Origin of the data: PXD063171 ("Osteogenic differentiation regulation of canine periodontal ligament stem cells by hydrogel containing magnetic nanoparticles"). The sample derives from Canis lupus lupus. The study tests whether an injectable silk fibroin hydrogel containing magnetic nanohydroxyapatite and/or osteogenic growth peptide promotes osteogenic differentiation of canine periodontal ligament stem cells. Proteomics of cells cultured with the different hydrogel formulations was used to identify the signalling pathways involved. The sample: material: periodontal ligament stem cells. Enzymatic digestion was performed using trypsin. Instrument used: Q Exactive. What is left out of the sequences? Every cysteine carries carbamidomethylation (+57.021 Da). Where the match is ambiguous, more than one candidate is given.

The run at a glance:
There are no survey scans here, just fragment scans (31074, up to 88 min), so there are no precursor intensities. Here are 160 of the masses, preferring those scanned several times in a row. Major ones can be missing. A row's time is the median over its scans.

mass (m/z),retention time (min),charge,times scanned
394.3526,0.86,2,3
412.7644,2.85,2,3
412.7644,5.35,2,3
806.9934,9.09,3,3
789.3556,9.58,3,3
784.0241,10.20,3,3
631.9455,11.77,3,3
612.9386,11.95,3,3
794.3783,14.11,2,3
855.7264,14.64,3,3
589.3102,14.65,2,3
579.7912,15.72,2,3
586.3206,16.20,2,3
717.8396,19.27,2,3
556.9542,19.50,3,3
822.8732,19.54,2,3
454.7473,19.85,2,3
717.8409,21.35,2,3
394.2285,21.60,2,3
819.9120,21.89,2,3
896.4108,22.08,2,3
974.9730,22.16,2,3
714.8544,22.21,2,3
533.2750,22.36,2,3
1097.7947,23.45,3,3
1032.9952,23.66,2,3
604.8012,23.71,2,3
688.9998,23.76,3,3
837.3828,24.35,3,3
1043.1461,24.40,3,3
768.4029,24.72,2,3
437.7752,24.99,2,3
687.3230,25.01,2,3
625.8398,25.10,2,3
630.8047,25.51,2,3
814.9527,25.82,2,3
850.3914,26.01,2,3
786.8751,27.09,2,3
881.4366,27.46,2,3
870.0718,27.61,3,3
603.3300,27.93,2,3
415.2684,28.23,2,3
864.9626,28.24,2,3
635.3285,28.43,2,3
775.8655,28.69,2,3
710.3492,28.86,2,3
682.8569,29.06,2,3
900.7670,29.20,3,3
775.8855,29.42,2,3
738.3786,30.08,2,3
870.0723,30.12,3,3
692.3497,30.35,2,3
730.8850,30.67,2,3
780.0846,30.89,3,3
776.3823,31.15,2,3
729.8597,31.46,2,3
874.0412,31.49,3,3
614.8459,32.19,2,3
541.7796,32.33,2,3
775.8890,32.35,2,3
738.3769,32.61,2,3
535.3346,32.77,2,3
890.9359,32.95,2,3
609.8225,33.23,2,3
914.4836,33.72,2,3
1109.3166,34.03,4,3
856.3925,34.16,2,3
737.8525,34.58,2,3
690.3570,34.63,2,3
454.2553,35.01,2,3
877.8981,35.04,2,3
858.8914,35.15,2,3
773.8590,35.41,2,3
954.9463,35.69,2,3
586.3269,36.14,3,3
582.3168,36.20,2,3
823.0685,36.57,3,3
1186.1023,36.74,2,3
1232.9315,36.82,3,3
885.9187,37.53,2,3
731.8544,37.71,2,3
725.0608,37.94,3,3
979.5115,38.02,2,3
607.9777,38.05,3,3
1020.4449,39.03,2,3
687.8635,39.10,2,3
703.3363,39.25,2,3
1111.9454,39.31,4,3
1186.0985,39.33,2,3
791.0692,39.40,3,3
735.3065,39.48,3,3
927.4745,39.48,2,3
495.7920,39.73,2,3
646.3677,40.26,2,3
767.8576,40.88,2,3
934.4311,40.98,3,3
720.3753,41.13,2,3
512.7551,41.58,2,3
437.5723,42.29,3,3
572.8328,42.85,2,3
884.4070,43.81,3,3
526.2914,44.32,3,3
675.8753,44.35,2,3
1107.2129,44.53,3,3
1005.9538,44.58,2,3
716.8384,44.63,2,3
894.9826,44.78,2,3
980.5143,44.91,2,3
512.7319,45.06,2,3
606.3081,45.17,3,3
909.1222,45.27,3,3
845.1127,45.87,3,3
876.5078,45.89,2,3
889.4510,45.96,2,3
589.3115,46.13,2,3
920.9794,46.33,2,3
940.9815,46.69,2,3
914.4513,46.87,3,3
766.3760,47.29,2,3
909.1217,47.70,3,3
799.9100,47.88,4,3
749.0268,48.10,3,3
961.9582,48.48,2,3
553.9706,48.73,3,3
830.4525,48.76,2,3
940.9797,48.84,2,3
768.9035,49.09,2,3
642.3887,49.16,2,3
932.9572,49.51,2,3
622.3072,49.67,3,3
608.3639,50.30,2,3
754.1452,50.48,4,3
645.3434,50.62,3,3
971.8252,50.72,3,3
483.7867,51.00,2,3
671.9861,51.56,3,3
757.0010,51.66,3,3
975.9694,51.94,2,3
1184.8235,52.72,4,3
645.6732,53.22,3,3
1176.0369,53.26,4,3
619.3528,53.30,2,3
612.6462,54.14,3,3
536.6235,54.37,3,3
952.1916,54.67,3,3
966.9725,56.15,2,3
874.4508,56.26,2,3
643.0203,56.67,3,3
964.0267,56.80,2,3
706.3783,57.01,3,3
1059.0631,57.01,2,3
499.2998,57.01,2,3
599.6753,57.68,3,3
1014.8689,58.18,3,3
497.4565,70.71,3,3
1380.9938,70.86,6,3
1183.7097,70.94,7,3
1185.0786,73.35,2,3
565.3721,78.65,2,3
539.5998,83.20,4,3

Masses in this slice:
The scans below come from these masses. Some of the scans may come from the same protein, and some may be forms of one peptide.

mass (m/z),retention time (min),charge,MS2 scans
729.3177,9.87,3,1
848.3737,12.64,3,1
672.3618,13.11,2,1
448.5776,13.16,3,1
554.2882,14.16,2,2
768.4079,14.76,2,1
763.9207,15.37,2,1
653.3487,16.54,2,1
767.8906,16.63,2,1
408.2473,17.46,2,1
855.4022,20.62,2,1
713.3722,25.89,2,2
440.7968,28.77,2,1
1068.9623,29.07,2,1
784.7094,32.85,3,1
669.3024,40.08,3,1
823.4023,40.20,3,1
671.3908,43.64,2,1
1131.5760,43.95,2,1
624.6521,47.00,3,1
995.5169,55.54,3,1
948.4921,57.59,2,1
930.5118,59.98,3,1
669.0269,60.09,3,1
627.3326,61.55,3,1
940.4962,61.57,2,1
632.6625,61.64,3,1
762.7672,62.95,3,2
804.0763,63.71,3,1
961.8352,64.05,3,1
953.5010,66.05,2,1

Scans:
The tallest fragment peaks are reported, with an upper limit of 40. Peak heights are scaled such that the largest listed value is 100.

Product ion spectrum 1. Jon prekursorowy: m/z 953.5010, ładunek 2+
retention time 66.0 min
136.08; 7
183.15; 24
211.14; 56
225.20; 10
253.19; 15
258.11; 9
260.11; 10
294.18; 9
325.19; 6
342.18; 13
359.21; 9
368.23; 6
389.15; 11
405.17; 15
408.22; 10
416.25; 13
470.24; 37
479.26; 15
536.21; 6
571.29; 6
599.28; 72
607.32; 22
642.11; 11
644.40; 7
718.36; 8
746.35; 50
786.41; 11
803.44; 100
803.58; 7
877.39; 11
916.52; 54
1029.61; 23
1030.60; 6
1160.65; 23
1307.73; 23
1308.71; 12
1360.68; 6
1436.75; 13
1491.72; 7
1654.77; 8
Identified fragments: 294.18 -> y_2+ +FK | 408.22 -> y_3+ +N | 479.26 -> y_4+ +A | 607.32 -> y_6+ +GA | 803.44 -> y_8+ +PV | 916.52 -> y_9+ +L | 1029.61 -> y_10+ +I | 1160.65 -> y_11+ +M | 1436.75 -> y_13+ +EF | 211.14 -> b_2+ +[Delta:H(2)C(2)]-LA | 342.18 -> b_3+ +M | 470.24 -> b_4+ +Q | 599.28 -> b_5+ +E | 746.35 -> b_6+ +F | 877.39 -> b_7+ +M | 786.41 -> y_8-NH3+ | 183.15 -> a_2+ | 571.29 -> a_5+ | 718.36 -> a_6+ | 258.11 -> int QE | 260.11 -> int MQ | 325.19 -> int PVGA | 389.15 -> int MQE | 405.17 -> int QEF | 536.21 -> int MQEF
First choice: [Delta:H(2)C(2)]-LAMQEFMILPVGAANFK
Certainty: highly likely

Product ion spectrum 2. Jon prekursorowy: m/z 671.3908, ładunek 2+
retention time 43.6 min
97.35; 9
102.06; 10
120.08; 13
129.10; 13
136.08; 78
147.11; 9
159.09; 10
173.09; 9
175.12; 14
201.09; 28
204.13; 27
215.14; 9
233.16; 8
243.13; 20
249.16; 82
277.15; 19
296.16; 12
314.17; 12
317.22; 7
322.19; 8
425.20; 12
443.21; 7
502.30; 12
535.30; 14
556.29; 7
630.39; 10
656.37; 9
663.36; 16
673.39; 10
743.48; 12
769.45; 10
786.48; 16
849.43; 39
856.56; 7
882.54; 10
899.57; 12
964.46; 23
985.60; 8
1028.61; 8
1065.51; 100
Identified fragments: 147.11 -> y_1+ +K | 204.13 -> y_2+ +G | 317.22 -> y_3+ +I | 502.30 -> y_5+ +NA | 673.39 -> y_6+ +K[Carbamyl] | 786.48 -> y_7+ +L | 899.57 -> y_8+ +L | 1028.61 -> y_9+ +E | 201.09 -> b_2+ +EA | 314.17 -> b_3+ +L | 443.21 -> b_4+ +E | 556.29 -> b_5+ +L | 129.10 -> y_1-H2O+ | 656.37 -> y_6-NH3+ | 769.45 -> y_7-NH3+ | 882.54 -> y_8-NH3+ | 296.16 -> b_3-H2O+ | 425.20 -> b_4-H2O+ | 102.06 -> a_1+ | 173.09 -> a_2+
First choice: EALELLK[Carbamyl]NAIGK
Certainty: highly likely

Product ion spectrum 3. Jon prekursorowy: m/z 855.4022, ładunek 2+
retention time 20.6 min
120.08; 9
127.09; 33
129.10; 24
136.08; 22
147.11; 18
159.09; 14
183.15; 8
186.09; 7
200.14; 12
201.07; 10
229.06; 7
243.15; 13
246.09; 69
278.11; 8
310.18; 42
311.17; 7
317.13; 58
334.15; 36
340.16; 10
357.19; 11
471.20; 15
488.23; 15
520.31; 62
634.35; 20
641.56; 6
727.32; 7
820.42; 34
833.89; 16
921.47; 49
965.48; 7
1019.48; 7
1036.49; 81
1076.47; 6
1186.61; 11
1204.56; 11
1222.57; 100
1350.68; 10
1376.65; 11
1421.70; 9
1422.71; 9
Identified fragments: 147.11 -> y_1+ +K | 310.18 -> y_2+ +Y | 520.31 -> y_4+ +PI | 634.35 -> y_5+ +N | 820.42 -> y_7+ +GE | 921.47 -> y_8+ +T | 1036.49 -> y_9+ +D | 1222.57 -> y_10+ +W | 246.09 -> b_2+ +MN | 317.13 -> b_3+ +A | 488.23 -> b_4+ +K[Carbamyl] | 129.10 -> y_1-H2O+ | 1204.56 -> y_10-H2O+ | 1376.65 -> y_11-NH3+ | 229.06 -> b_2-NH3+ | 471.20 -> b_4-NH3+ | 186.09 -> int NA | 243.15 -> int AK[Carbamyl] | 357.19 -> int NAK[Carbamyl] | 136.08 -> imm. Y | 159.09 -> imm. W
First choice: MNAK[Carbamyl]WDTGENPIYK
Certainty: highly likely

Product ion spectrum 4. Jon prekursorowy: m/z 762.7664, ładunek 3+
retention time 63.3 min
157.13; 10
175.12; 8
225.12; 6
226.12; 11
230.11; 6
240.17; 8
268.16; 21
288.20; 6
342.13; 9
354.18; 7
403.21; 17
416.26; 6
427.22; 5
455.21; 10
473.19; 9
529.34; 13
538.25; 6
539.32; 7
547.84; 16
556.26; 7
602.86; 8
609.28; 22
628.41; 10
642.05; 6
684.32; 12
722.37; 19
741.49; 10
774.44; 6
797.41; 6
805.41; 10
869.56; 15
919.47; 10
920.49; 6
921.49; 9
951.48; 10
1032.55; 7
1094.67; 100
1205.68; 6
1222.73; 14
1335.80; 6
Identified fragments: 175.12 -> y_1+ +R | 288.20 -> y_2+ +L | 416.26 -> y_3+ +Q | 529.34 -> y_4+ +L | 628.41 -> y_5+ +V | 741.49 -> y_6+ +L | 869.56 -> y_7+ +Q | 1094.67 -> y_9+ +PQ | 547.84 -> y_9++ | 1222.73 -> y_10+ +Q | 1335.80 -> y_11+ +I | 268.16 -> b_2+ +[Delta:H(2)C(2)]-LQ | 609.28 -> b_5+ +PED | 722.37 -> b_6+ +I | 951.48 -> b_8+ +TQ | 539.32 -> y_9-NH3++ | 774.44 -> y_13-NH3++ | 805.41 -> b_7-H2O+ | 240.17 -> a_2+ | 226.12 -> int QP | 230.11 -> int TQ | 342.13 -> int PED | 354.18 -> int QPQ | 455.21 -> int PEDI | 556.26 -> int PEDIT | 684.32 -> int PEDITQ
First choice: [Delta:H(2)C(2)]-LQPEDITQIQPQQLVLQLR
Certainty: highly likely

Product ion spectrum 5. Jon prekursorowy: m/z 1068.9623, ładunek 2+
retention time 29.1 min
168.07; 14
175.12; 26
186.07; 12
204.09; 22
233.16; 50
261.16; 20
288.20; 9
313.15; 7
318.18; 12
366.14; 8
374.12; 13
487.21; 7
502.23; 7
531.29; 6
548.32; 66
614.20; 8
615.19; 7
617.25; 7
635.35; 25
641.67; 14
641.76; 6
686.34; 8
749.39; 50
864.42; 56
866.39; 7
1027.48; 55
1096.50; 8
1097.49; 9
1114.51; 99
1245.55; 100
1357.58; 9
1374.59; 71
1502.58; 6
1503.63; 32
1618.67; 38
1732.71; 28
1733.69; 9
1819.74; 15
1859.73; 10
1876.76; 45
Identified fragments: 175.12 -> y_1+ +R | 288.20 -> y_2+ +I | 548.32 -> y_4+ +PY | 635.35 -> y_5+ +S | 749.39 -> y_6+ +N | 864.42 -> y_7+ +D | 1027.48 -> y_8+ +Y | 1114.51 -> y_9+ +S | 1245.55 -> y_10+ +M | 1374.59 -> y_11+ +E | 1503.63 -> y_12+ +E | 1618.67 -> y_13+ +D | 1732.71 -> y_14+ +N | 1819.74 -> y_15+ +S | 1876.76 -> y_16+ +G | 261.16 -> b_2+ +FL | 318.18 -> b_3+ +G | 1502.58 -> b_13+ | 531.29 -> y_4-NH3+ | 1096.50 -> y_9-H2O+ | 1097.49 -> y_9-NH3+ | 1859.73 -> y_16-NH3+ | 502.23 -> b_5-NH3+ | 617.25 -> b_6-NH3+ | 233.16 -> a_2+
First choice: FLGSNDEEMSYDNSPYIR
Certainty: almost certain

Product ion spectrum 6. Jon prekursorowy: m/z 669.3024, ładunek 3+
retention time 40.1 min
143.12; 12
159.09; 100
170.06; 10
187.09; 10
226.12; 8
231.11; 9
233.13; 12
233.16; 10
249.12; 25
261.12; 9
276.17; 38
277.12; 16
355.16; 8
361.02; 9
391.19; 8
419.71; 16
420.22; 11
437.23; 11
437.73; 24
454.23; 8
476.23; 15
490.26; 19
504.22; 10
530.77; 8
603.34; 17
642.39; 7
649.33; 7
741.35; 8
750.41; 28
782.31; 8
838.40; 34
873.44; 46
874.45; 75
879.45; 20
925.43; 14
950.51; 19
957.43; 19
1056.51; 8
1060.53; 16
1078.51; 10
Identified fragments: 476.23 -> y_4+ | 741.35 -> y_7+ +AGH | 838.40 -> y_8+ +P | 419.71 -> y_8++ | 925.43 -> y_9+ +S | 261.12 -> b_2+ +[Delta:H(2)C(2)]-FS | 504.22 -> b_4+ +GW | 782.31 -> b_6+ +YD | 233.13 -> a_2+ | 226.12 -> int PAG | 159.09 -> imm. W
First choice: [Delta:H(2)C(2)]-FSGWYDADLSPAGHEEAK
Certainty: less likely

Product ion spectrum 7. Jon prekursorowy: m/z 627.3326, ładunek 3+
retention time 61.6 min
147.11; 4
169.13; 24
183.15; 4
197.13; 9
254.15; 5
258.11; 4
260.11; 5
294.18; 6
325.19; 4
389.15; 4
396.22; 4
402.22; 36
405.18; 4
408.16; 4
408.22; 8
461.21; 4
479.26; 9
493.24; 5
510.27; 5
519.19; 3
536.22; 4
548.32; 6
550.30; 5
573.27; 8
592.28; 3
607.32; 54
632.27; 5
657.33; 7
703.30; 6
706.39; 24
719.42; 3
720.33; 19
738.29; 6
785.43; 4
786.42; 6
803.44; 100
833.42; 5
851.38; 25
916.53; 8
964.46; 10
Compared with scan 1, the neutral mass is about 26.01 Da lighter. Recurring here: scan 1's y_2+, y_3+, y_4+, y_6+, y_8+ and y_9+. Shifted by that mass: scan 1's b_5+ to 573.27, b_6+ to 720.33, b_7+ to 851.38.
Identified fragments: 147.11 -> y_1+ +K | 294.18 -> y_2+ +F | 408.22 -> y_3+ +N | 479.26 -> y_4+ +A | 550.30 -> y_5+ +A | 607.32 -> y_6+ +G | 706.39 -> y_7+ +V | 803.44 -> y_8+ +P | 402.22 -> y_8++ | 916.53 -> y_9+ +L | 573.27 -> b_5+ | 720.33 -> b_6+ +F | 851.38 -> b_7+ +M | 964.46 -> b_8+ +I | 786.42 -> y_8-NH3+ | 703.30 -> b_6-NH3+ | 169.13 -> int PV-CO | 197.13 -> int PV | 254.15 -> int PVG | 258.11 -> int QE | 260.11 -> int MQ | 325.19 -> int PVGA | 389.15 -> int MQE | 396.22 -> int PVGAA | 405.18 -> int QEF | 408.16 -> int EFM | 510.27 -> int PVGAAN | 536.22 -> int MQEF
First choice: LAMQEFMILPVGAANFK
Certainty: almost certain

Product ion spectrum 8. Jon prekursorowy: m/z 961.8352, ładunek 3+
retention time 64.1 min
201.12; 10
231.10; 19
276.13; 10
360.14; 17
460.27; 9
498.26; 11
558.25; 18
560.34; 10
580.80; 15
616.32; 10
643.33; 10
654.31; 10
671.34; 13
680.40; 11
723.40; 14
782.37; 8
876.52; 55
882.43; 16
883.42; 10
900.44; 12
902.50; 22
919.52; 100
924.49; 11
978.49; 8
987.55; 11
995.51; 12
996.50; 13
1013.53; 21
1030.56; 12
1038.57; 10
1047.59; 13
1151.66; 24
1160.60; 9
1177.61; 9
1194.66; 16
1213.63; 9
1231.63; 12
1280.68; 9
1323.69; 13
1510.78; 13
Identified fragments: 560.34 -> y_4+ | 723.40 -> y_5+ +Y | 919.52 -> y_7+ +PV | 460.27 -> y_7++ | 1047.59 -> y_8+ +Q | 1194.66 -> y_9+ +F | 1323.69 -> y_10+ +E | 201.12 -> b_2+ +LS | 558.25 -> b_5+ +ENN | 671.34 -> b_6+ +I | 900.44 -> b_8+ +QT | 1013.53 -> b_9+ +I | 1160.60 -> b_10+ +F | 1231.63 -> b_11+ +A | 902.50 -> y_7-NH3+ | 1030.56 -> y_8-NH3+ | 1177.61 -> y_9-NH3+ | 654.31 -> b_6-NH3+ | 782.37 -> b_7-NH3+ | 882.43 -> b_8-H2O+ | 883.42 -> b_8-NH3+ | 995.51 -> b_9-H2O+ | 996.50 -> b_9-NH3+ | 1213.63 -> b_11-H2O+ | 231.10 -> int TE | 276.13 -> int FQ | 360.14 -> int TEE
First choice: LSENNIQTIFAVTEEFQPVYK[Carbamyl]ELK
Certainty: highly likely

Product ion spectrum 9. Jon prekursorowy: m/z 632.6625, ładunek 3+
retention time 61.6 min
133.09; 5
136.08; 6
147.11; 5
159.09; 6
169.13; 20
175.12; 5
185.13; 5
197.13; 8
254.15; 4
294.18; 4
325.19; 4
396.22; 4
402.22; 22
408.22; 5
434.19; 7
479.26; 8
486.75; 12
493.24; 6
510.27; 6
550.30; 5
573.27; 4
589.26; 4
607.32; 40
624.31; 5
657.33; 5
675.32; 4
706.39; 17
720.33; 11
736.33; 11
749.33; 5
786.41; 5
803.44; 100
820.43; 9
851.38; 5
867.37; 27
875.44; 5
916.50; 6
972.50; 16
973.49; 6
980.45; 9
Against scan 7, this peptide measures about 15.99 Da heavier. The peaks in common include scan 7's y_2+, y_3+, y_4+, y_5+, y_6+, y_7+, y_8+ and y_8++. Shifted by that mass: that scan's b_5+ to 589.26, b_6+ to 736.33, b_7+ to 867.37, b_8+ to 980.45.
Identified fragments: 147.11 -> y_1+ +K | 294.18 -> y_2+ +F | 408.22 -> y_3+ +N | 479.26 -> y_4+ +A | 550.30 -> y_5+ +A | 607.32 -> y_6+ +G | 706.39 -> y_7+ +V | 803.44 -> y_8+ +P | 402.22 -> y_8++ | 185.13 -> b_2+ +LA | 589.26 -> b_5+ +M[Oxidation]QE | 736.33 -> b_6+ +F | 867.37 -> b_7+ +M | 980.45 -> b_8+ +I | 786.41 -> y_8-NH3+ | 396.22 -> b_4-CH4SO+ | 169.13 -> int PV-CO | 197.13 -> int PV | 254.15 -> int PVG | 325.19 -> int PVGA | 510.27 -> int PVGAAN
First choice: LAM[Oxidation]QEFMILPVGAANFK
Certainty: about even
Close rivals: LAMQEFM[Oxidation]ILPVGAANFK, about even
The fragments leave the site open.

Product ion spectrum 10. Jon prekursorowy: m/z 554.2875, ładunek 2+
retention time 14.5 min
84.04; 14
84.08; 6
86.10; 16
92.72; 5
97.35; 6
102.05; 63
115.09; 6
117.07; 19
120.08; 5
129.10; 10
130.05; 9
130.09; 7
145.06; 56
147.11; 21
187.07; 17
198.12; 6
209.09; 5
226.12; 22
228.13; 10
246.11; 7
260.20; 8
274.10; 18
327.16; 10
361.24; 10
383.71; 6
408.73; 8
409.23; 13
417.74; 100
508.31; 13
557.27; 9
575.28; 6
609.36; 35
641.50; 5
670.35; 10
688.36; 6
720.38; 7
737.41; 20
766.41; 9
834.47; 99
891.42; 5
Identified fragments: 147.11 -> y_1+ +K | 260.20 -> y_2+ +L | 361.24 -> y_3+ +T | 508.31 -> y_4+ +F | 609.36 -> y_5+ +T | 737.41 -> y_6+ +Q | 834.47 -> y_7+ +P | 417.74 -> y_7++ | 145.06 -> b_2+ +SG | 274.10 -> b_3+ +E | 129.10 -> y_1-H2O+ | 130.09 -> y_1-NH3+ | 720.38 -> y_6-NH3+ | 408.73 -> y_7-H2O++ | 409.23 -> y_7-NH3++ | 117.07 -> a_2+ | 246.11 -> a_3+ | 187.07 -> int GE | 198.12 -> int PQ-CO | 226.12 -> int PQ | 327.16 -> int PQT | 575.28 -> int PQTFT | 688.36 -> int PQTFTL | 84.04 -> imm. E-H2O | 84.08 -> imm. K-NH3 | 86.10 -> imm. L/I | 102.05 -> imm. E | 120.08 -> imm. F
First choice: SGEPQTFTLK
Certainty: almost certain

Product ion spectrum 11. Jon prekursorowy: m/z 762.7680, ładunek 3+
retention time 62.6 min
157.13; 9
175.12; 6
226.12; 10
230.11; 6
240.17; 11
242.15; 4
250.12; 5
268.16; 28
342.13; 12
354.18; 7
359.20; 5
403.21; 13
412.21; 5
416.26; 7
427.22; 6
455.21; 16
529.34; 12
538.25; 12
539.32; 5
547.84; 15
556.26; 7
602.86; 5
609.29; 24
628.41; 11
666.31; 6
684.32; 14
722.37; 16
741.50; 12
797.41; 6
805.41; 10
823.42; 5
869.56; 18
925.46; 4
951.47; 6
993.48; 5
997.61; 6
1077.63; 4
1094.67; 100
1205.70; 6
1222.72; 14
The same precursor as scan 4. Shared peaks include that scan's y_3+, y_4+, y_5+, y_6+, y_7+, y_9+, y_9++ and y_10+.
Identified fragments: 175.12 -> y_1+ +R | 416.26 -> y_3+ +QL | 529.34 -> y_4+ +L | 628.41 -> y_5+ +V | 741.50 -> y_6+ +L | 869.56 -> y_7+ +Q | 997.61 -> y_8+ +Q | 1094.67 -> y_9+ +P | 547.84 -> y_9++ | 1222.72 -> y_10+ +Q | 268.16 -> b_2+ +[Delta:H(2)C(2)]-LQ | 609.29 -> b_5+ +PED | 722.37 -> b_6+ +I | 823.42 -> b_7+ +T | 951.47 -> b_8+ +Q | 1077.63 -> y_9-NH3+ | 539.32 -> y_9-NH3++ | 1205.70 -> y_10-NH3+ | 805.41 -> b_7-H2O+ | 240.17 -> a_2+ | 226.12 -> int QP | 230.11 -> int TQ | 242.15 -> int QI | 342.13 -> int PED | 354.18 -> int QPQ | 455.21 -> int PEDI | 556.26 -> int PEDIT | 684.32 -> int PEDITQ
First choice: [Delta:H(2)C(2)]-LQPEDITQIQPQQLVLQLR
Certainty: highly likely

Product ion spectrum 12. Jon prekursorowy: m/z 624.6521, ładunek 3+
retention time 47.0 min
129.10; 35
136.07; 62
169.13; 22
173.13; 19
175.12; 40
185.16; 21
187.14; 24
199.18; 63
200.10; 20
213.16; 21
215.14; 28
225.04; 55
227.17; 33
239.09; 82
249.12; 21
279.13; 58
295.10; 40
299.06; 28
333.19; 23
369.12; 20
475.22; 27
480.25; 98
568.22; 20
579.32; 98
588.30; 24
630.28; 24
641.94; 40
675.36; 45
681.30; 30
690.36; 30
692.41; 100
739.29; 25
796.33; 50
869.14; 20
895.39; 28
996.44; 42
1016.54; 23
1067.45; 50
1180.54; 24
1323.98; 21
Identified fragments: 175.12 -> y_1+ +R | 333.19 -> y_3+ +GT | 480.25 -> y_4+ +F | 579.32 -> y_5+ +V | 692.41 -> y_6+ +I | 568.22 -> b_5+ | 681.30 -> b_6+ +I | 796.33 -> b_7+ +D | 895.39 -> b_8+ +V | 1067.45 -> b_10+ +N[Deamidated]G | 1180.54 -> b_11+ +I
First choice: SDHPMIDVN[Deamidated]GIIVFGTR
Certainty: highly likely

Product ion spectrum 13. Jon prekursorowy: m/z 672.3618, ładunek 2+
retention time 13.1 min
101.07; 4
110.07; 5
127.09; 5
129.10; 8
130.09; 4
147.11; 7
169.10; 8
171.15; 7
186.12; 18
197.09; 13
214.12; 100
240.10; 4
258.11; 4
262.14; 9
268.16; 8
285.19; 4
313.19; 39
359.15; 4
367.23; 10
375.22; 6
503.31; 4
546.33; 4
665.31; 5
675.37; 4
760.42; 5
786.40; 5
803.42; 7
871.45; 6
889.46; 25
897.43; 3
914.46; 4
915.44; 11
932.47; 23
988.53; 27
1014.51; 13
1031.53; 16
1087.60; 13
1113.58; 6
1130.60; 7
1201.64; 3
Identified fragments: 147.11 -> y_1+ +K | 262.14 -> y_2+ +D | 375.22 -> y_3+ +I | 546.33 -> y_4+ +K[Carbamyl] | 675.37 -> y_5+ +E | 803.42 -> y_6+ +Q | 932.47 -> y_7+ +E | 1031.53 -> y_8+ +V | 1130.60 -> y_9+ +V | 214.12 -> b_2+ +VN | 313.19 -> b_3+ +V | 129.10 -> y_1-H2O+ | 130.09 -> y_1-NH3+ | 786.40 -> y_6-NH3+ | 914.46 -> y_7-H2O+ | 915.44 -> y_7-NH3+ | 1014.51 -> y_8-NH3+ | 1113.58 -> y_9-NH3+ | 197.09 -> b_2-NH3+ | 186.12 -> a_2+ | 285.19 -> a_3+ | 240.10 -> int EQ-H2O | 258.11 -> int EQ | 101.07 -> imm. Q
First choice: VNVVEQEK[Carbamyl]IDK
Certainty: highly likely

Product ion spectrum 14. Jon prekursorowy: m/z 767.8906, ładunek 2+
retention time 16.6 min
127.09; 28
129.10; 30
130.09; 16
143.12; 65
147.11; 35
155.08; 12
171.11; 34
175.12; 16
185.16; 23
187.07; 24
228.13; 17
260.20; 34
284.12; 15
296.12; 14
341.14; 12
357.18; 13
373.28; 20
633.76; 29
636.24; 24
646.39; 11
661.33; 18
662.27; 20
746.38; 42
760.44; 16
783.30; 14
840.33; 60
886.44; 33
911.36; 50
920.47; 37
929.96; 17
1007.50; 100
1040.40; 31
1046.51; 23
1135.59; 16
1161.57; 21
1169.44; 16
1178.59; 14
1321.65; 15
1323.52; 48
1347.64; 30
Identified fragments: 147.11 -> y_1+ +K | 260.20 -> y_2+ +L | 373.28 -> y_3+ +L | 646.39 -> y_5+ +CL | 760.44 -> y_6+ +N | 920.47 -> y_7+ +C | 1007.50 -> y_8+ +S | 1178.59 -> y_9+ +K[Carbamyl] | 171.11 -> b_2+ +AV | 228.13 -> b_3+ +G | 357.18 -> b_4+ +E | 129.10 -> y_1-H2O+ | 130.09 -> y_1-NH3+ | 1161.57 -> y_9-NH3+ | 1347.64 -> y_11-NH3+ | 143.12 -> a_2+ | 187.07 -> int GE
First choice: AVGEK[Carbamyl]SCNCLLLK
Certainty: highly likely

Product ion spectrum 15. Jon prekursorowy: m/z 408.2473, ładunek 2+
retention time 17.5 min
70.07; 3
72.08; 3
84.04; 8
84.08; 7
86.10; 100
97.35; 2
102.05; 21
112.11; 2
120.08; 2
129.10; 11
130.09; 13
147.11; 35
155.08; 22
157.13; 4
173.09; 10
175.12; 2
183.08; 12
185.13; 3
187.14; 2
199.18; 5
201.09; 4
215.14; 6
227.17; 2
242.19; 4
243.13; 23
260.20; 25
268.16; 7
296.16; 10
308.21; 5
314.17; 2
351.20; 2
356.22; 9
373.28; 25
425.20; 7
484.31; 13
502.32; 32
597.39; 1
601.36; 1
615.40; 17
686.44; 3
Against scan 2, the neutral mass is about 526.29 Da lighter. Shared peaks include that scan's b_2+, b_3+ and y_1+. Moved by the same mass: scan 2's y_7+ to 260.20 (y_2+ here), y_8+ to 373.28 (y_3+ here), y_9+ to 502.32 (y_4+ here).
Identified fragments: 147.11 -> y_1+ +K | 260.20 -> y_2+ +L | 373.28 -> y_3+ +L | 502.32 -> y_4+ +E | 615.40 -> y_5+ +L | 308.21 -> y_5++ | 686.44 -> y_6+ +A | 201.09 -> b_2+ +EA | 314.17 -> b_3+ +L | 129.10 -> y_1-H2O+ | 130.09 -> y_1-NH3+ | 242.19 -> y_2-H2O+ | 484.31 -> y_4-H2O+ | 597.39 -> y_5-H2O+ | 183.08 -> b_2-H2O+ | 296.16 -> b_3-H2O+ | 425.20 -> b_4-H2O+ | 102.05 -> a_1+ | 173.09 -> a_2+ | 157.13 -> int AL-CO | 185.13 -> int AL | 199.18 -> int LL-CO | 215.14 -> int LE-CO | 227.17 -> int LL | 243.13 -> int LE | 356.22 -> int LEL | 84.04 -> imm. E-H2O | 84.08 -> imm. K-NH3 | 86.10 -> imm. L/I
First choice: EALELLK
Certainty: almost certain

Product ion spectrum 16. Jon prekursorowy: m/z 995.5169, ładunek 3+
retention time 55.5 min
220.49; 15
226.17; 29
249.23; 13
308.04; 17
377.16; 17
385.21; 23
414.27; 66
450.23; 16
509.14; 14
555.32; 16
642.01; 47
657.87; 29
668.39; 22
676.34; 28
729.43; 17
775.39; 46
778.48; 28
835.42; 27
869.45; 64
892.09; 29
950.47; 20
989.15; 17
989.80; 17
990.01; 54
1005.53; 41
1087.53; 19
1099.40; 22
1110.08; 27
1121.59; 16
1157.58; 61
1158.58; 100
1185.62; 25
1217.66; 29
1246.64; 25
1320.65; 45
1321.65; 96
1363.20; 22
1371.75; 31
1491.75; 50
Identified fragments: 414.27 -> y_4+ | 778.48 -> y_8+ | 1217.66 -> y_13+ | 657.87 -> y_14++ +P | 1371.75 -> y_15+ +G | 869.45 -> y_19++ | 990.01 -> y_22++ +PGS | 835.42 -> b_9+ | 1005.53 -> b_11+ +GL | 1246.64 -> b_14+ +PGS | 1321.65 -> y_29-NH3++
First choice: GIPGPVGEQGLPGSPGPDGPPGPMGPPGLPGLK picked at isotope +1
Certainty: highly likely

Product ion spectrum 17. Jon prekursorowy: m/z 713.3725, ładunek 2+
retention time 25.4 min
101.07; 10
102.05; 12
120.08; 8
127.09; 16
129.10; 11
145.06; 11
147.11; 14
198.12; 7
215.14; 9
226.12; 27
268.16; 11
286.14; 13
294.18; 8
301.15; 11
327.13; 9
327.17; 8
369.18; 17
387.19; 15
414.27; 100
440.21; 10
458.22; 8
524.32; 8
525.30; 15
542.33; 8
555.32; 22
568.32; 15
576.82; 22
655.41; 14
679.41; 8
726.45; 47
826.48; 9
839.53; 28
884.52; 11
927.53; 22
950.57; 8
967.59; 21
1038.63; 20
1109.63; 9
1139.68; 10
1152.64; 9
Compared with scan 10, this peptide measures about 318.17 Da heavier. The peaks in common include that scan's b_2+ and y_1+. Shifted by that mass, divided by the ion's charge: that scan's y_3+ to 679.41 (y_5+ here), y_4+ to 826.48 (y_6+ here), y_5+ to 927.53 (y_7+ here), y_7+ to 1152.64 (y_9+ here), y_7++ to 576.82 (y_9++ here).
Identified fragments: 147.11 -> y_1+ +K | 294.18 -> y_2+ +F | 679.41 -> y_5+ +TLK[Carbamyl] | 826.48 -> y_6+ +F | 927.53 -> y_7+ +T | 1152.64 -> y_9+ +PQ | 576.82 -> y_9++ | 145.06 -> b_2+ +SG | 129.10 -> y_1-H2O+ | 101.07 -> imm. Q | 102.05 -> imm. E | 120.08 -> imm. F
First choice: SGEPQTFTLK[Carbamyl]FK
Certainty: highly likely

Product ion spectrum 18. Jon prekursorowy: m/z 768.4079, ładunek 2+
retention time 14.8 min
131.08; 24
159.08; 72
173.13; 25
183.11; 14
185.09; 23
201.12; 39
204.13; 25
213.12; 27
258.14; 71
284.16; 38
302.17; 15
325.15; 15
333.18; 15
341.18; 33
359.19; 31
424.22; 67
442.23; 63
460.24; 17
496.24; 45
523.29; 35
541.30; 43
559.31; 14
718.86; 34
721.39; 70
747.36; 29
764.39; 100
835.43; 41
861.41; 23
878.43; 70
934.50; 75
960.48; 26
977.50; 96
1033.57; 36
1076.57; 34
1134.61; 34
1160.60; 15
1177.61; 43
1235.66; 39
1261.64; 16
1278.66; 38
Identified fragments: 204.13 -> y_2+ +GK | 333.18 -> y_3+ +E | 496.24 -> y_4+ +Y | 764.39 -> y_6+ +PK[Carbamyl] | 878.43 -> y_7+ +N | 977.50 -> y_8+ +V | 1076.57 -> y_9+ +V | 1177.61 -> y_10+ +T | 1278.66 -> y_11+ +T | 159.08 -> b_2+ +SA | 258.14 -> b_3+ +V | 359.19 -> b_4+ +T | 460.24 -> b_5+ +T | 559.31 -> b_6+ +V | 747.36 -> y_6-NH3+ | 861.41 -> y_7-NH3+ | 960.48 -> y_8-NH3+ | 1160.60 -> y_10-NH3+ | 1261.64 -> y_11-NH3+ | 341.18 -> b_4-H2O+ | 442.23 -> b_5-H2O+ | 541.30 -> b_6-H2O+ | 131.08 -> a_2+ | 173.13 -> int VT-CO | 183.11 -> int VT-H2O | 201.12 -> int VT | 284.16 -> int VTT-H2O | 302.17 -> int VTT
First choice: SAVTTVVNPK[Carbamyl]YEGK
Certainty: highly likely

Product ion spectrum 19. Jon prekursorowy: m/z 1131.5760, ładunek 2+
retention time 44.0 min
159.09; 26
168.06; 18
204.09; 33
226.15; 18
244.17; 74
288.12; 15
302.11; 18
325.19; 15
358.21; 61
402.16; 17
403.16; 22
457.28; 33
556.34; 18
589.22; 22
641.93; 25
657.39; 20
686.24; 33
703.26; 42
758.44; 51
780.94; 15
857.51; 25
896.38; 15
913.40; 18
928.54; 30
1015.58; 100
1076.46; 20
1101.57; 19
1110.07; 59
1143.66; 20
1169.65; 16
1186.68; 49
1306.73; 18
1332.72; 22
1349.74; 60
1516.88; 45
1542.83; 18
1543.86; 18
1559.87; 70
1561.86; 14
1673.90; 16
Identified fragments: 244.17 -> y_2+ +PK | 358.21 -> y_3+ +N | 457.28 -> y_4+ +V | 556.34 -> y_5+ +V | 657.39 -> y_6+ +T | 758.44 -> y_7+ +T | 857.51 -> y_8+ +V | 928.54 -> y_9+ +A | 1015.58 -> y_10+ +S | 1186.68 -> y_11+ +K[Carbamyl] | 1349.74 -> y_12+ +Y | 1559.87 -> y_14+ +PI | 1673.90 -> y_15+ +N | 302.11 -> b_2+ +WD | 403.16 -> b_3+ +T | 589.22 -> b_5+ +GE | 703.26 -> b_6+ +N | 913.40 -> b_8+ +PI | 1076.46 -> b_9+ +Y | 226.15 -> y_2-H2O+ | 1169.65 -> y_11-NH3+ | 1332.72 -> y_12-NH3+ | 1542.83 -> y_14-NH3+ | 686.24 -> b_6-NH3+ | 896.38 -> b_8-NH3+ | 288.12 -> int TGE | 325.19 -> int NPI | 402.16 -> int TGEN | 159.09 -> imm. W
First choice: WDTGENPIYK[Carbamyl]SAVTTVVNPK
Certainty: highly likely

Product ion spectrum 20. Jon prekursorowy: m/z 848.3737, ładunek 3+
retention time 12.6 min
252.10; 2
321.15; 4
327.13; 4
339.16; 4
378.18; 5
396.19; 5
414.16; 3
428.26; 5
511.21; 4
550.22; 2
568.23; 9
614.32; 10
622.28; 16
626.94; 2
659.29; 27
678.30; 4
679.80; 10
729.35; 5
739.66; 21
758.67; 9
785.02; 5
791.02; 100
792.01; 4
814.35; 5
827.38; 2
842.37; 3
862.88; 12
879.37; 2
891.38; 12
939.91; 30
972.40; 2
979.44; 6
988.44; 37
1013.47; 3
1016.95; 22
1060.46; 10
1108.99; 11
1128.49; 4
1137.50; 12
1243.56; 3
Identified fragments: 428.26 -> y_4+ | 614.32 -> y_6+ +GE | 729.35 -> y_7+ +D | 1243.56 -> y_12+ | 622.28 -> y_12++ | 679.80 -> y_13++ +D | 814.35 -> y_16++ +PGD | 862.88 -> y_17++ +P | 891.38 -> y_18++ +G | 939.91 -> y_19++ +P | 988.44 -> y_20++ +P | 1016.95 -> y_21++ +G | 1060.46 -> y_22++ +S | 1108.99 -> y_23++ +P | 1137.50 -> y_24++ +G | 758.67 -> y_24+++ | 791.02 -> y_25+++ +P | 327.13 -> b_4+ | 511.21 -> b_6+ +PS | 568.23 -> b_7+ +G | 1013.47 -> b_12+ | 979.44 -> y_20-H2O++ | 1128.49 -> y_24-H2O++ | 252.10 -> b_3-H2O+ | 842.37 -> parent-H2O+++ | 339.16 -> int PGPS | 396.19 -> int PGPSG
First choice: GDPGPSGPPGPPGDDGERGDDGEVGPR
Certainty: almost certain

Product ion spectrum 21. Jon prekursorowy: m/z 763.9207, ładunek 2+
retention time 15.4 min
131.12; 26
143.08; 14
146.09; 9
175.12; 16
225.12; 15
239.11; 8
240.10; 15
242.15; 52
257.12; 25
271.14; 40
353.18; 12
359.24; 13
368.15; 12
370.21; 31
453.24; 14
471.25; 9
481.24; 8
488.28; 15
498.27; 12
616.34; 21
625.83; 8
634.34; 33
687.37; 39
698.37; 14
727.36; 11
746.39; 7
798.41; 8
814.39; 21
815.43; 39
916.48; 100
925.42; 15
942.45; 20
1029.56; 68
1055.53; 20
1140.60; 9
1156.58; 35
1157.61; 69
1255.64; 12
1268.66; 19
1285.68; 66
Identified fragments: 175.12 -> y_1+ +R | 359.24 -> y_3+ +AL | 488.28 -> y_4+ +E | 616.34 -> y_5+ +Q | 687.37 -> y_6+ +A | 815.43 -> y_7+ +Q | 916.48 -> y_8+ +T | 1029.56 -> y_9+ +L | 1285.68 -> y_11+ +QQ | 242.15 -> b_2+ +LQ | 370.21 -> b_3+ +Q | 498.27 -> b_4+ +Q | 471.25 -> y_4-NH3+ | 798.41 -> y_7-NH3+ | 1140.60 -> y_10-NH3+ | 1268.66 -> y_11-NH3+ | 634.34 -> y_11-H2O++ | 698.37 -> y_12-H2O++ | 225.12 -> b_2-NH3+ | 353.18 -> b_3-NH3+ | 481.24 -> b_4-NH3+ | 257.12 -> int QQ
First choice: LQQQLTQAQEALR
Certainty: almost certain
Probable second peptide in the scan: AAQVTIQSSGTFSTK [z=2] - 143.08 -> b_2+ | 271.14 -> b_3+ | 727.36 -> y_7+ | 814.39 -> y_8+ | 942.45 -> y_9+ | 1055.53 -> y_10+ | 1156.58 -> y_11+ | 1255.64 -> y_12+

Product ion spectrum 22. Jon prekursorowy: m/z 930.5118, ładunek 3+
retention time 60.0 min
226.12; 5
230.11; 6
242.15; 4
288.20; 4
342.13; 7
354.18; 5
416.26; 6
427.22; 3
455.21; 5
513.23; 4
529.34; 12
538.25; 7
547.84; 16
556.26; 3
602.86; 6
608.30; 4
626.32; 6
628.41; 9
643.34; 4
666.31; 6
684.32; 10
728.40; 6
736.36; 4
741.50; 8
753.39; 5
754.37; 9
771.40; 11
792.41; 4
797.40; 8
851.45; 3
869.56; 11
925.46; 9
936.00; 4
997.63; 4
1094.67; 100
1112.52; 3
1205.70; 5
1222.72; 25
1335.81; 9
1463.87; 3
Against scan 11, this peptide measures about 503.23 Da heavier. Recurring here: that scan's y_3+, y_4+, y_5+, y_6+, y_7+, y_9+, y_9++ and y_10+. Shifted by that mass: that scan's b_2+ to 771.40 (b_7+ here), b_5+ to 1112.52 (b_10+ here).
Identified fragments: 288.20 -> y_2+ +LR | 416.26 -> y_3+ +Q | 529.34 -> y_4+ +L | 628.41 -> y_5+ +V | 741.50 -> y_6+ +L | 869.56 -> y_7+ +Q | 1094.67 -> y_9+ +PQ | 547.84 -> y_9++ | 1222.72 -> y_10+ +Q | 1335.81 -> y_11+ +I | 1463.87 -> y_12+ +Q | 230.11 -> b_3+ +GTA | 643.34 -> b_6+ +EK[Carbamyl]L | 771.40 -> b_7+ +Q | 1112.52 -> b_10+ +PED | 1205.70 -> y_10-NH3+ | 513.23 -> b_5-NH3+ | 626.32 -> b_6-NH3+ | 753.39 -> b_7-H2O+ | 754.37 -> b_7-NH3+ | 226.12 -> int QP | 242.15 -> int LQ | 342.13 -> int PED | 354.18 -> int QPQ | 455.21 -> int PEDI | 556.26 -> int PEDIT | 684.32 -> int PEDITQ
First choice: GTAEK[Carbamyl]LQPEDITQIQPQQLVLQLR
Certainty: highly likely

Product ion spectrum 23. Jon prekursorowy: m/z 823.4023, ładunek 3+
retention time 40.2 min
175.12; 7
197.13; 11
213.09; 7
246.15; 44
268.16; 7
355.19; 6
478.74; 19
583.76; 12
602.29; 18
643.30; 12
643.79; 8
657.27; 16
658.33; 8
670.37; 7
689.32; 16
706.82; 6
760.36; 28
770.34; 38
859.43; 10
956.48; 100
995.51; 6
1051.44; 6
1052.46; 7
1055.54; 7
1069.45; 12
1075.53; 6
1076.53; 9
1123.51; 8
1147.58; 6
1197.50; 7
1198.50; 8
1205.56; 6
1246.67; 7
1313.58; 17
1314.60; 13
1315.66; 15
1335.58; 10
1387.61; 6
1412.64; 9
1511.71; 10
Identified fragments: no ion series assigned
First choice: unknown

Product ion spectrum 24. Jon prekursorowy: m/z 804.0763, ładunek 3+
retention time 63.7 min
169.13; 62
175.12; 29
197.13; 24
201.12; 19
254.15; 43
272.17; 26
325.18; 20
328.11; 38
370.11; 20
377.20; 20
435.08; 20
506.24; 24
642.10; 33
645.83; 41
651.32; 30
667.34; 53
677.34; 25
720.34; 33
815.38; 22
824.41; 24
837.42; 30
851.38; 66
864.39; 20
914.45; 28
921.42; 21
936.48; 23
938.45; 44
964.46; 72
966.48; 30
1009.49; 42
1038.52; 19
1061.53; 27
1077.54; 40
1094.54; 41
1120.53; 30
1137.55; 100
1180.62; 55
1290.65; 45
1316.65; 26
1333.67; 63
Compared with scan 7, the neutral mass is about 530.23 Da heavier. Shared peaks include scan 7's b_6+, b_7+ and b_8+. Moved by the same mass: scan 7's y_1+ to 677.34 (y_5+ here), y_2+ to 824.41 (y_6+ here), y_3+ to 938.45 (y_7+ here), y_4+ to 1009.49 (y_8+ here), y_6+ to 1137.55 (y_10+ here).
Identified fragments: 175.12 -> y_1+ +R | 377.20 -> y_3+ +AM | 506.24 -> y_4+ +E | 677.34 -> y_5+ +K[Carbamyl] | 824.41 -> y_6+ +F | 938.45 -> y_7+ +N | 1009.49 -> y_8+ +A | 1137.55 -> y_10+ +GA | 1333.67 -> y_12+ +PV | 667.34 -> y_12++ | 720.34 -> b_6+ | 851.38 -> b_7+ +M | 964.46 -> b_8+ +I | 1077.54 -> b_9+ +L | 921.42 -> y_7-NH3+ | 1120.53 -> y_10-NH3+ | 1316.65 -> y_12-NH3+ | 837.42 -> y_15-NH3++ | 169.13 -> int PV-CO | 197.13 -> int PV | 254.15 -> int PVG | 325.18 -> int PVGA
First choice: LAMQEFMILPVGAANFK[Carbamyl]EAMR
Certainty: highly likely

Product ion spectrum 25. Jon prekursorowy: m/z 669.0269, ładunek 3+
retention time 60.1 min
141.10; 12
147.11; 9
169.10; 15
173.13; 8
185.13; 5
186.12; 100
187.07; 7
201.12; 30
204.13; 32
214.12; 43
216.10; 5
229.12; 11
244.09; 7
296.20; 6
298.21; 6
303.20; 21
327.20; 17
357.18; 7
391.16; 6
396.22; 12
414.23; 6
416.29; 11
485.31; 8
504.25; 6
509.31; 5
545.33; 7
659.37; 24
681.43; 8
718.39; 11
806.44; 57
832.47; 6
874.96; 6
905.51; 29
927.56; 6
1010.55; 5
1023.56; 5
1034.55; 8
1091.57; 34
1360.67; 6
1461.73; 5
Identified fragments: 147.11 -> y_1+ +K | 204.13 -> y_2+ +G | 303.20 -> y_3+ +V | 416.29 -> y_4+ +L | 545.33 -> y_5+ +E | 659.37 -> y_6+ +N | 806.44 -> y_7+ +F | 905.51 -> y_8+ +V | 1034.55 -> y_9+ +E | 1091.57 -> y_10+ +G | 214.12 -> b_2+ +NV | 327.20 -> b_3+ +L | 414.23 -> b_4+ +S | 1360.67 -> y_12-NH3+ | 1461.73 -> y_13-NH3+ | 396.22 -> b_4-H2O+ | 509.31 -> b_5-H2O+ | 186.12 -> a_2+ | 173.13 -> int LS-CO | 187.07 -> int GE | 201.12 -> int LS | 216.10 -> int NE-CO | 229.12 -> int EV | 244.09 -> int NE | 357.18 -> int NEL | 391.16 -> int FNE | 504.25 -> int FNEL
First choice: NVLSLTDK[Carbamyl]GEVFNELVGK
Certainty: highly likely

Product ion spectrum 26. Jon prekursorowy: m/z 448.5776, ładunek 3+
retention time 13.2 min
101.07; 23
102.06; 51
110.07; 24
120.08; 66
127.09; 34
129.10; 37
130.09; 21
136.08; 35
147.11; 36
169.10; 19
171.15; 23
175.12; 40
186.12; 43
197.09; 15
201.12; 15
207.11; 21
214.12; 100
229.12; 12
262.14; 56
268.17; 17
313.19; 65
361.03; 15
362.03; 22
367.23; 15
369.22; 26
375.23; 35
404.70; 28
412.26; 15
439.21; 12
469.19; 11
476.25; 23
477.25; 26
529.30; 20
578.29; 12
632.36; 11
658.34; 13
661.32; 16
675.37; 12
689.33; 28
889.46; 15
The same neutral mass as scan 13, in a different charge state and at about the same time. The peaks in common include that scan's b_2+, b_3+, y_1+, y_2+, y_3+ and y_5+.
Identified fragments: 147.11 -> y_1+ +K | 262.14 -> y_2+ +D | 375.23 -> y_3+ +I | 675.37 -> y_5+ +EK[Carbamyl] | 214.12 -> b_2+ +VN | 313.19 -> b_3+ +V | 412.26 -> b_4+ +V | 129.10 -> y_1-H2O+ | 130.09 -> y_1-NH3+ | 529.30 -> y_4-NH3+ | 658.34 -> y_5-NH3+ | 197.09 -> b_2-NH3+ | 476.25 -> b_8-H2O++ | 186.12 -> a_2+ | 201.12 -> int VE-CO | 229.12 -> int VE | 101.07 -> imm. Q | 102.06 -> imm. E
First choice: VNVVEQEK[Carbamyl]IDK
Certainty: highly likely

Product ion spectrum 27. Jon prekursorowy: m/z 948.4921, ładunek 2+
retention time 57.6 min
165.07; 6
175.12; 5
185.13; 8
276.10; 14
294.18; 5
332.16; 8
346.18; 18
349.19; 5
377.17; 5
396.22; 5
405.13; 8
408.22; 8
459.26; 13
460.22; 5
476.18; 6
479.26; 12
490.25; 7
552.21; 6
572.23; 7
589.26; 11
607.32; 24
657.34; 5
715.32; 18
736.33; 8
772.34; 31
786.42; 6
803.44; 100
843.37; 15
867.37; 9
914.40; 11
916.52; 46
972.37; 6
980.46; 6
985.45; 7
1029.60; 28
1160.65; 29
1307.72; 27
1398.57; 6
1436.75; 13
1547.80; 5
Against scan 7, this peptide measures about 15.99 Da heavier. Shared peaks include that scan's y_2+, y_3+, y_4+, y_6+, y_8+ and y_9+. Moved by the same mass: scan 7's b_5+ to 589.26, b_6+ to 736.33, b_7+ to 867.37, b_8+ to 980.46.
Identified fragments: 294.18 -> y_2+ +FK | 408.22 -> y_3+ +N | 479.26 -> y_4+ +A | 607.32 -> y_6+ +GA | 803.44 -> y_8+ +PV | 916.52 -> y_9+ +L | 1029.60 -> y_10+ +I | 1160.65 -> y_11+ +M | 1307.72 -> y_12+ +F | 1436.75 -> y_13+ +E | 185.13 -> b_2+ +LA | 332.16 -> b_3+ +M[Oxidation] | 460.22 -> b_4+ +Q | 589.26 -> b_5+ +E | 736.33 -> b_6+ +F | 867.37 -> b_7+ +M | 980.46 -> b_8+ +I | 786.42 -> y_8-NH3+ | 1547.80 -> y_14-NH3+ | 396.22 -> b_4-CH4SO+ | 276.10 -> int M[Oxidation]Q | 476.18 -> int AM[Oxidation]QE | 552.21 -> int M[Oxidation]QEF
First choice: LAM[Oxidation]QEFMILPVGAANFK
Certainty: almost certain
Probable second peptide in the scan: FSFCFGPEPEAEMEAEAAAGPGPCER [z=3] - 175.12 -> y_1+ | 715.32 -> y_6+ | 772.34 -> y_7+ | 843.37 -> y_8+ | 985.45 -> y_10+ | 1398.57 -> b_12+

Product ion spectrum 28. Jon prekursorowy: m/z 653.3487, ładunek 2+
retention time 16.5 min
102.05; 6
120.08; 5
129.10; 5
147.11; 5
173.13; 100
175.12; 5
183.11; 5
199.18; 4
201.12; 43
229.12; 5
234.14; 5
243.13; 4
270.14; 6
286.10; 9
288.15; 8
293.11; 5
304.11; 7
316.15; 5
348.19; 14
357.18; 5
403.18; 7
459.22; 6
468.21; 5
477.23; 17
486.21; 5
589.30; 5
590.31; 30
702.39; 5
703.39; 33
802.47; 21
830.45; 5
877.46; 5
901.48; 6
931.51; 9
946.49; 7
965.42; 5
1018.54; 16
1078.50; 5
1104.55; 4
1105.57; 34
Identified fragments: 147.11 -> y_1+ +K | 234.14 -> y_2+ +S | 348.19 -> y_3+ +N | 477.23 -> y_4+ +E | 590.31 -> y_5+ +L | 703.39 -> y_6+ +I | 802.47 -> y_7+ +V | 931.51 -> y_8+ +E | 1018.54 -> y_9+ +S | 1105.57 -> y_10+ +S | 201.12 -> b_2+ +SL | 288.15 -> b_3+ +S | 129.10 -> y_1-H2O+ | 459.22 -> y_4-H2O+ | 183.11 -> b_2-H2O+ | 270.14 -> b_3-H2O+ | 357.18 -> b_4-H2O+ | 486.21 -> b_5-H2O+ | 173.13 -> a_2+ | 229.12 -> int EV | 243.13 -> int LE | 286.10 -> int SSE-H2O | 304.11 -> int SSE | 316.15 -> int SEV | 403.18 -> int SSEV | 102.05 -> imm. E
First choice: SLSSEVILENSK
Certainty: almost certain

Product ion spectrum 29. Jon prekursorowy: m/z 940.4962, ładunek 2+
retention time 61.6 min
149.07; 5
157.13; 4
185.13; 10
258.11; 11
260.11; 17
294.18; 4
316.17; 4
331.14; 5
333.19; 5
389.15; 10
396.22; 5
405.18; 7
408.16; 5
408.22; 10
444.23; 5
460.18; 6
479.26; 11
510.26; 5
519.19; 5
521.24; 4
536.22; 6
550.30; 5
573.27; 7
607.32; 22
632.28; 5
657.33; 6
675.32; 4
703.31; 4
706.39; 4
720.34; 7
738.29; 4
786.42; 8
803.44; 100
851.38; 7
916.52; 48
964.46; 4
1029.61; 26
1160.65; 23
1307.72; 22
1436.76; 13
Same neutral mass as scan 7, in a different charge state and at about the same time. Recurring here: scan 7's y_2+, y_3+, y_4+, y_5+, y_6+, y_7+, y_8+ and y_9+.
Identified fragments: 294.18 -> y_2+ +FK | 408.22 -> y_3+ +N | 479.26 -> y_4+ +A | 550.30 -> y_5+ +A | 607.32 -> y_6+ +G | 706.39 -> y_7+ +V | 803.44 -> y_8+ +P | 916.52 -> y_9+ +L | 1029.61 -> y_10+ +I | 1160.65 -> y_11+ +M | 1307.72 -> y_12+ +F | 1436.76 -> y_13+ +E | 185.13 -> b_2+ +LA | 316.17 -> b_3+ +M | 444.23 -> b_4+ +Q | 573.27 -> b_5+ +E | 720.34 -> b_6+ +F | 851.38 -> b_7+ +M | 964.46 -> b_8+ +I | 786.42 -> y_8-NH3+ | 703.31 -> b_6-NH3+ | 157.13 -> a_2+ | 258.11 -> int QE | 260.11 -> int MQ | 331.14 -> int AMQ | 389.15 -> int MQE | 396.22 -> int PVGAA | 405.18 -> int QEF | 408.16 -> int EFM | 460.18 -> int AMQE | 510.26 -> int PVGAAN | 521.24 -> int EFMI | 536.22 -> int MQEF
First choice: LAMQEFMILPVGAANFK
Certainty: almost certain

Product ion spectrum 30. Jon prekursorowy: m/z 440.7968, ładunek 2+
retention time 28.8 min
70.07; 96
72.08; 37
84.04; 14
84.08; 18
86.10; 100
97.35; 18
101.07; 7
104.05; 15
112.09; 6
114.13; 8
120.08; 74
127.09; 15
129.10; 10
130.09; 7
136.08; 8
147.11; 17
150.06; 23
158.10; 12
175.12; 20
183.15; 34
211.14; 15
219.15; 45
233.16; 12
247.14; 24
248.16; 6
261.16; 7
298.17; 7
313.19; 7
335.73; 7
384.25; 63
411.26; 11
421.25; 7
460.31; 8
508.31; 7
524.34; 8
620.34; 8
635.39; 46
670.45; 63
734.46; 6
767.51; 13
Identified fragments: 147.11 -> y_1+ +K | 84.04 -> b_1+ +[Delta:H(2)C(2)]-G | 411.26 -> b_4+ +LIT | 508.31 -> b_5+ +P | 129.10 -> y_1-H2O+ | 130.09 -> y_1-NH3+ | 70.07 -> imm. P | 84.08 -> imm. K-NH3 | 86.10 -> imm. L/I
First choice: [Delta:H(2)C(2)]-GLITPIIK
Certainty: less likely
Close rivals: LPLPVTIK, less likely
More than one sequence is compatible with the scan.

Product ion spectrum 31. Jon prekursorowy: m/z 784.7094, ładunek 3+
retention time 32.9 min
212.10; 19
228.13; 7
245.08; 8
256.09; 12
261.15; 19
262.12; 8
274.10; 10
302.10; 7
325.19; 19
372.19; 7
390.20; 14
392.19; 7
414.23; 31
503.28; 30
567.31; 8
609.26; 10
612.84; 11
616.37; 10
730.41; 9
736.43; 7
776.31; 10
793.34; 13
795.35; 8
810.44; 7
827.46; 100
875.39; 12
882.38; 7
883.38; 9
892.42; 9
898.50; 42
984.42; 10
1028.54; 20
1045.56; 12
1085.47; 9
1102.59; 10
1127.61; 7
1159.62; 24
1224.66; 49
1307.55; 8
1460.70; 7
Identified fragments: 261.15 -> y_2+ +NK | 390.20 -> y_3+ +E | 503.28 -> y_4+ +L | 616.37 -> y_5+ +I | 730.41 -> y_6+ +N | 827.46 -> y_7+ +P | 414.23 -> y_7++ | 898.50 -> y_8+ +A | 1045.56 -> y_9+ +F | 1102.59 -> y_10+ +G | 1159.62 -> y_11+ +G | 1460.70 -> y_14+ +GDE | 392.19 -> b_3+ +YGK[Carbamyl] | 793.34 -> b_7+ | 892.42 -> b_8+ +V | 1307.55 -> b_13+ | 372.19 -> y_3-H2O+ | 810.44 -> y_7-NH3+ | 1028.54 -> y_9-NH3+ | 776.31 -> b_7-NH3+ | 875.39 -> b_8-NH3+ | 212.10 -> int PN | 228.13 -> int NI | 245.08 -> int DE | 262.12 -> int GGF | 302.10 -> int GDE | 325.19 -> int PNI | 567.31 -> int PNILE
First choice: YGK[Carbamyl]DATNVGDEGGFAPNILENK
Certainty: more likely than not
Close rivals: [Carbamyl]-YGKDATNVGDEGGFAPNILENK, less likely
The fragments leave the site open.

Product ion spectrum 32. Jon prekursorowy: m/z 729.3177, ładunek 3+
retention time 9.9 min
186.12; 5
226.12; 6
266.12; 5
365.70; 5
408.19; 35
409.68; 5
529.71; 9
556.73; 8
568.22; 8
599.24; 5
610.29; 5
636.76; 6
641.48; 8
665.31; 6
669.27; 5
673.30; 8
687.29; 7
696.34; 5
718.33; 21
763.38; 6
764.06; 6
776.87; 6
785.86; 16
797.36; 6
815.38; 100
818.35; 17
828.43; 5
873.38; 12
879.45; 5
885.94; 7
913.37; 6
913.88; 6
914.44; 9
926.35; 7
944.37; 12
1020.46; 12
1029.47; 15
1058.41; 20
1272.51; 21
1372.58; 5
Identified fragments: 718.33 -> y_6+ | 815.38 -> y_7+ +P | 408.19 -> y_7++ | 914.44 -> y_8+ +V | 1029.47 -> y_9+ +D | 599.24 -> b_6+ | 944.37 -> b_9+ +ESE | 1058.41 -> b_10+ +N | 529.71 -> b_10++ | 1272.51 -> b_12+ +VD | 636.76 -> b_12++ | 797.36 -> y_7-H2O+ | 926.35 -> b_9-H2O+ | 568.22 -> int PPEDE | 669.27 -> int PPEDET
First choice: GSSEHTESENVDVPPEDETK
Certainty: highly likely

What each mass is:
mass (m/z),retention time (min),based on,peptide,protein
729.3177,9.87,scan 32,GSSEHTESENVDVPPEDETK,ILF3
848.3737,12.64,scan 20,GDPGPSGPPGPPGDDGERGDDGEVGPR,Fibrillar collagen NC1 domain-containing protein (A0A8C0P7S8)
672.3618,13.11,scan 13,VNVVEQEK[Carbamyl]IDK,ENO1
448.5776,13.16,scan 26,VNVVEQEK[Carbamyl]IDK,ENO1
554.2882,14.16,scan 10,SGEPQTFTLK,ITGB1
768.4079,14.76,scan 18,SAVTTVVNPK[Carbamyl]YEGK,ITGB1
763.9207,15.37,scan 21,LQQQLTQAQEALR,MLXIPL
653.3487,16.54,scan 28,SLSSEVILENSK,ITGB1
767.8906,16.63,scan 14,AVGEK[Carbamyl]SCNCLLLK,ENO1
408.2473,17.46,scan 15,EALELLK,ENO1
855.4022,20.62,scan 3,MNAK[Carbamyl]WDTGENPIYK,ITGB1
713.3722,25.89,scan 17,SGEPQTFTLK[Carbamyl]FK,ITGB1
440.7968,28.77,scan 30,[Delta:H(2)C(2)]-GLITPIIK (only a guess),"PDHX, if the peptide is right"
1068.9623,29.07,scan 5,FLGSNDEEMSYDNSPYIR,Fibrillar collagen NC1 domain-containing protein (A0A8C0P7S8)
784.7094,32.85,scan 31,YGK[Carbamyl]DATNVGDEGGFAPNILENK (site uncertain),ENO1
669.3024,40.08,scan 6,[Delta:H(2)C(2)]-FSGWYDADLSPAGHEEAK (only a guess),"PGAM1, if the peptide is right"
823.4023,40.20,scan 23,unknown,-
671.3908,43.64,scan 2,EALELLK[Carbamyl]NAIGK,ENO1
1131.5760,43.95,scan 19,WDTGENPIYK[Carbamyl]SAVTTVVNPK,ITGB1
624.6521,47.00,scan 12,SDHPMIDVN[Deamidated]GIIVFGTR,Fibrillar collagen NC1 domain-containing protein (A0A8C0P7S8)
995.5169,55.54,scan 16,GIPGPVGEQGLPGSPGPDGPPGPMGPPGLPGLK picked at isotope +1,Fibrillar collagen NC1 domain-containing protein (A0A8C0P7S8)
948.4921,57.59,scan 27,LAM[Oxidation]QEFMILPVGAANFK,ENO1
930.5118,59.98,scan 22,GTAEK[Carbamyl]LQPEDITQIQPQQLVLQLR,ITGB1
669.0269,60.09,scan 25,NVLSLTDK[Carbamyl]GEVFNELVGK,ITGB1
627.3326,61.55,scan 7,LAMQEFMILPVGAANFK,ENO1
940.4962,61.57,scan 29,LAMQEFMILPVGAANFK,ENO1
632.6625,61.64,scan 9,LAM[Oxidation]QEFMILPVGAANFK (site uncertain),ENO1
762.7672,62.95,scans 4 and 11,[Delta:H(2)C(2)]-LQPEDITQIQPQQLVLQLR,ITGB1
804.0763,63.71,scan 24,LAMQEFMILPVGAANFK[Carbamyl]EAMR,ENO1
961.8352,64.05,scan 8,LSENNIQTIFAVTEEFQPVYK[Carbamyl]ELK,ITGB1
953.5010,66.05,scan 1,[Delta:H(2)C(2)]-LAMQEFMILPVGAANFK,ENO1

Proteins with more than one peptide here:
- Scans 1, 2, 7, 9, 13, 14, 15, 24, 26, 27, 29 and 31: 7 peptides of phosphopyruvate hydratase (ENO1, A0A8P0PFC0). These scans cover residues 88-98, 169-189, 206-239 and 337-349 of its 440 residues.
- Scans 3, 4, 8, 10, 11, 17, 18, 19, 22, 25 and 28: 10 peptides of Integrin beta (ITGB1, A0A8C0Q2F0). These scans cover residues 44-79, 164-181, 269-292, 320-331 and 714-741 of its 741 residues.
- Scans 5, 12, 16 and 20: 4 peptides of Fibrillar collagen NC1 domain-containing protein (A0A8C0P7S8). These scans cover residues 199-215, 648-674, 1443-1475 and 1768-1785 of its 1840 residues.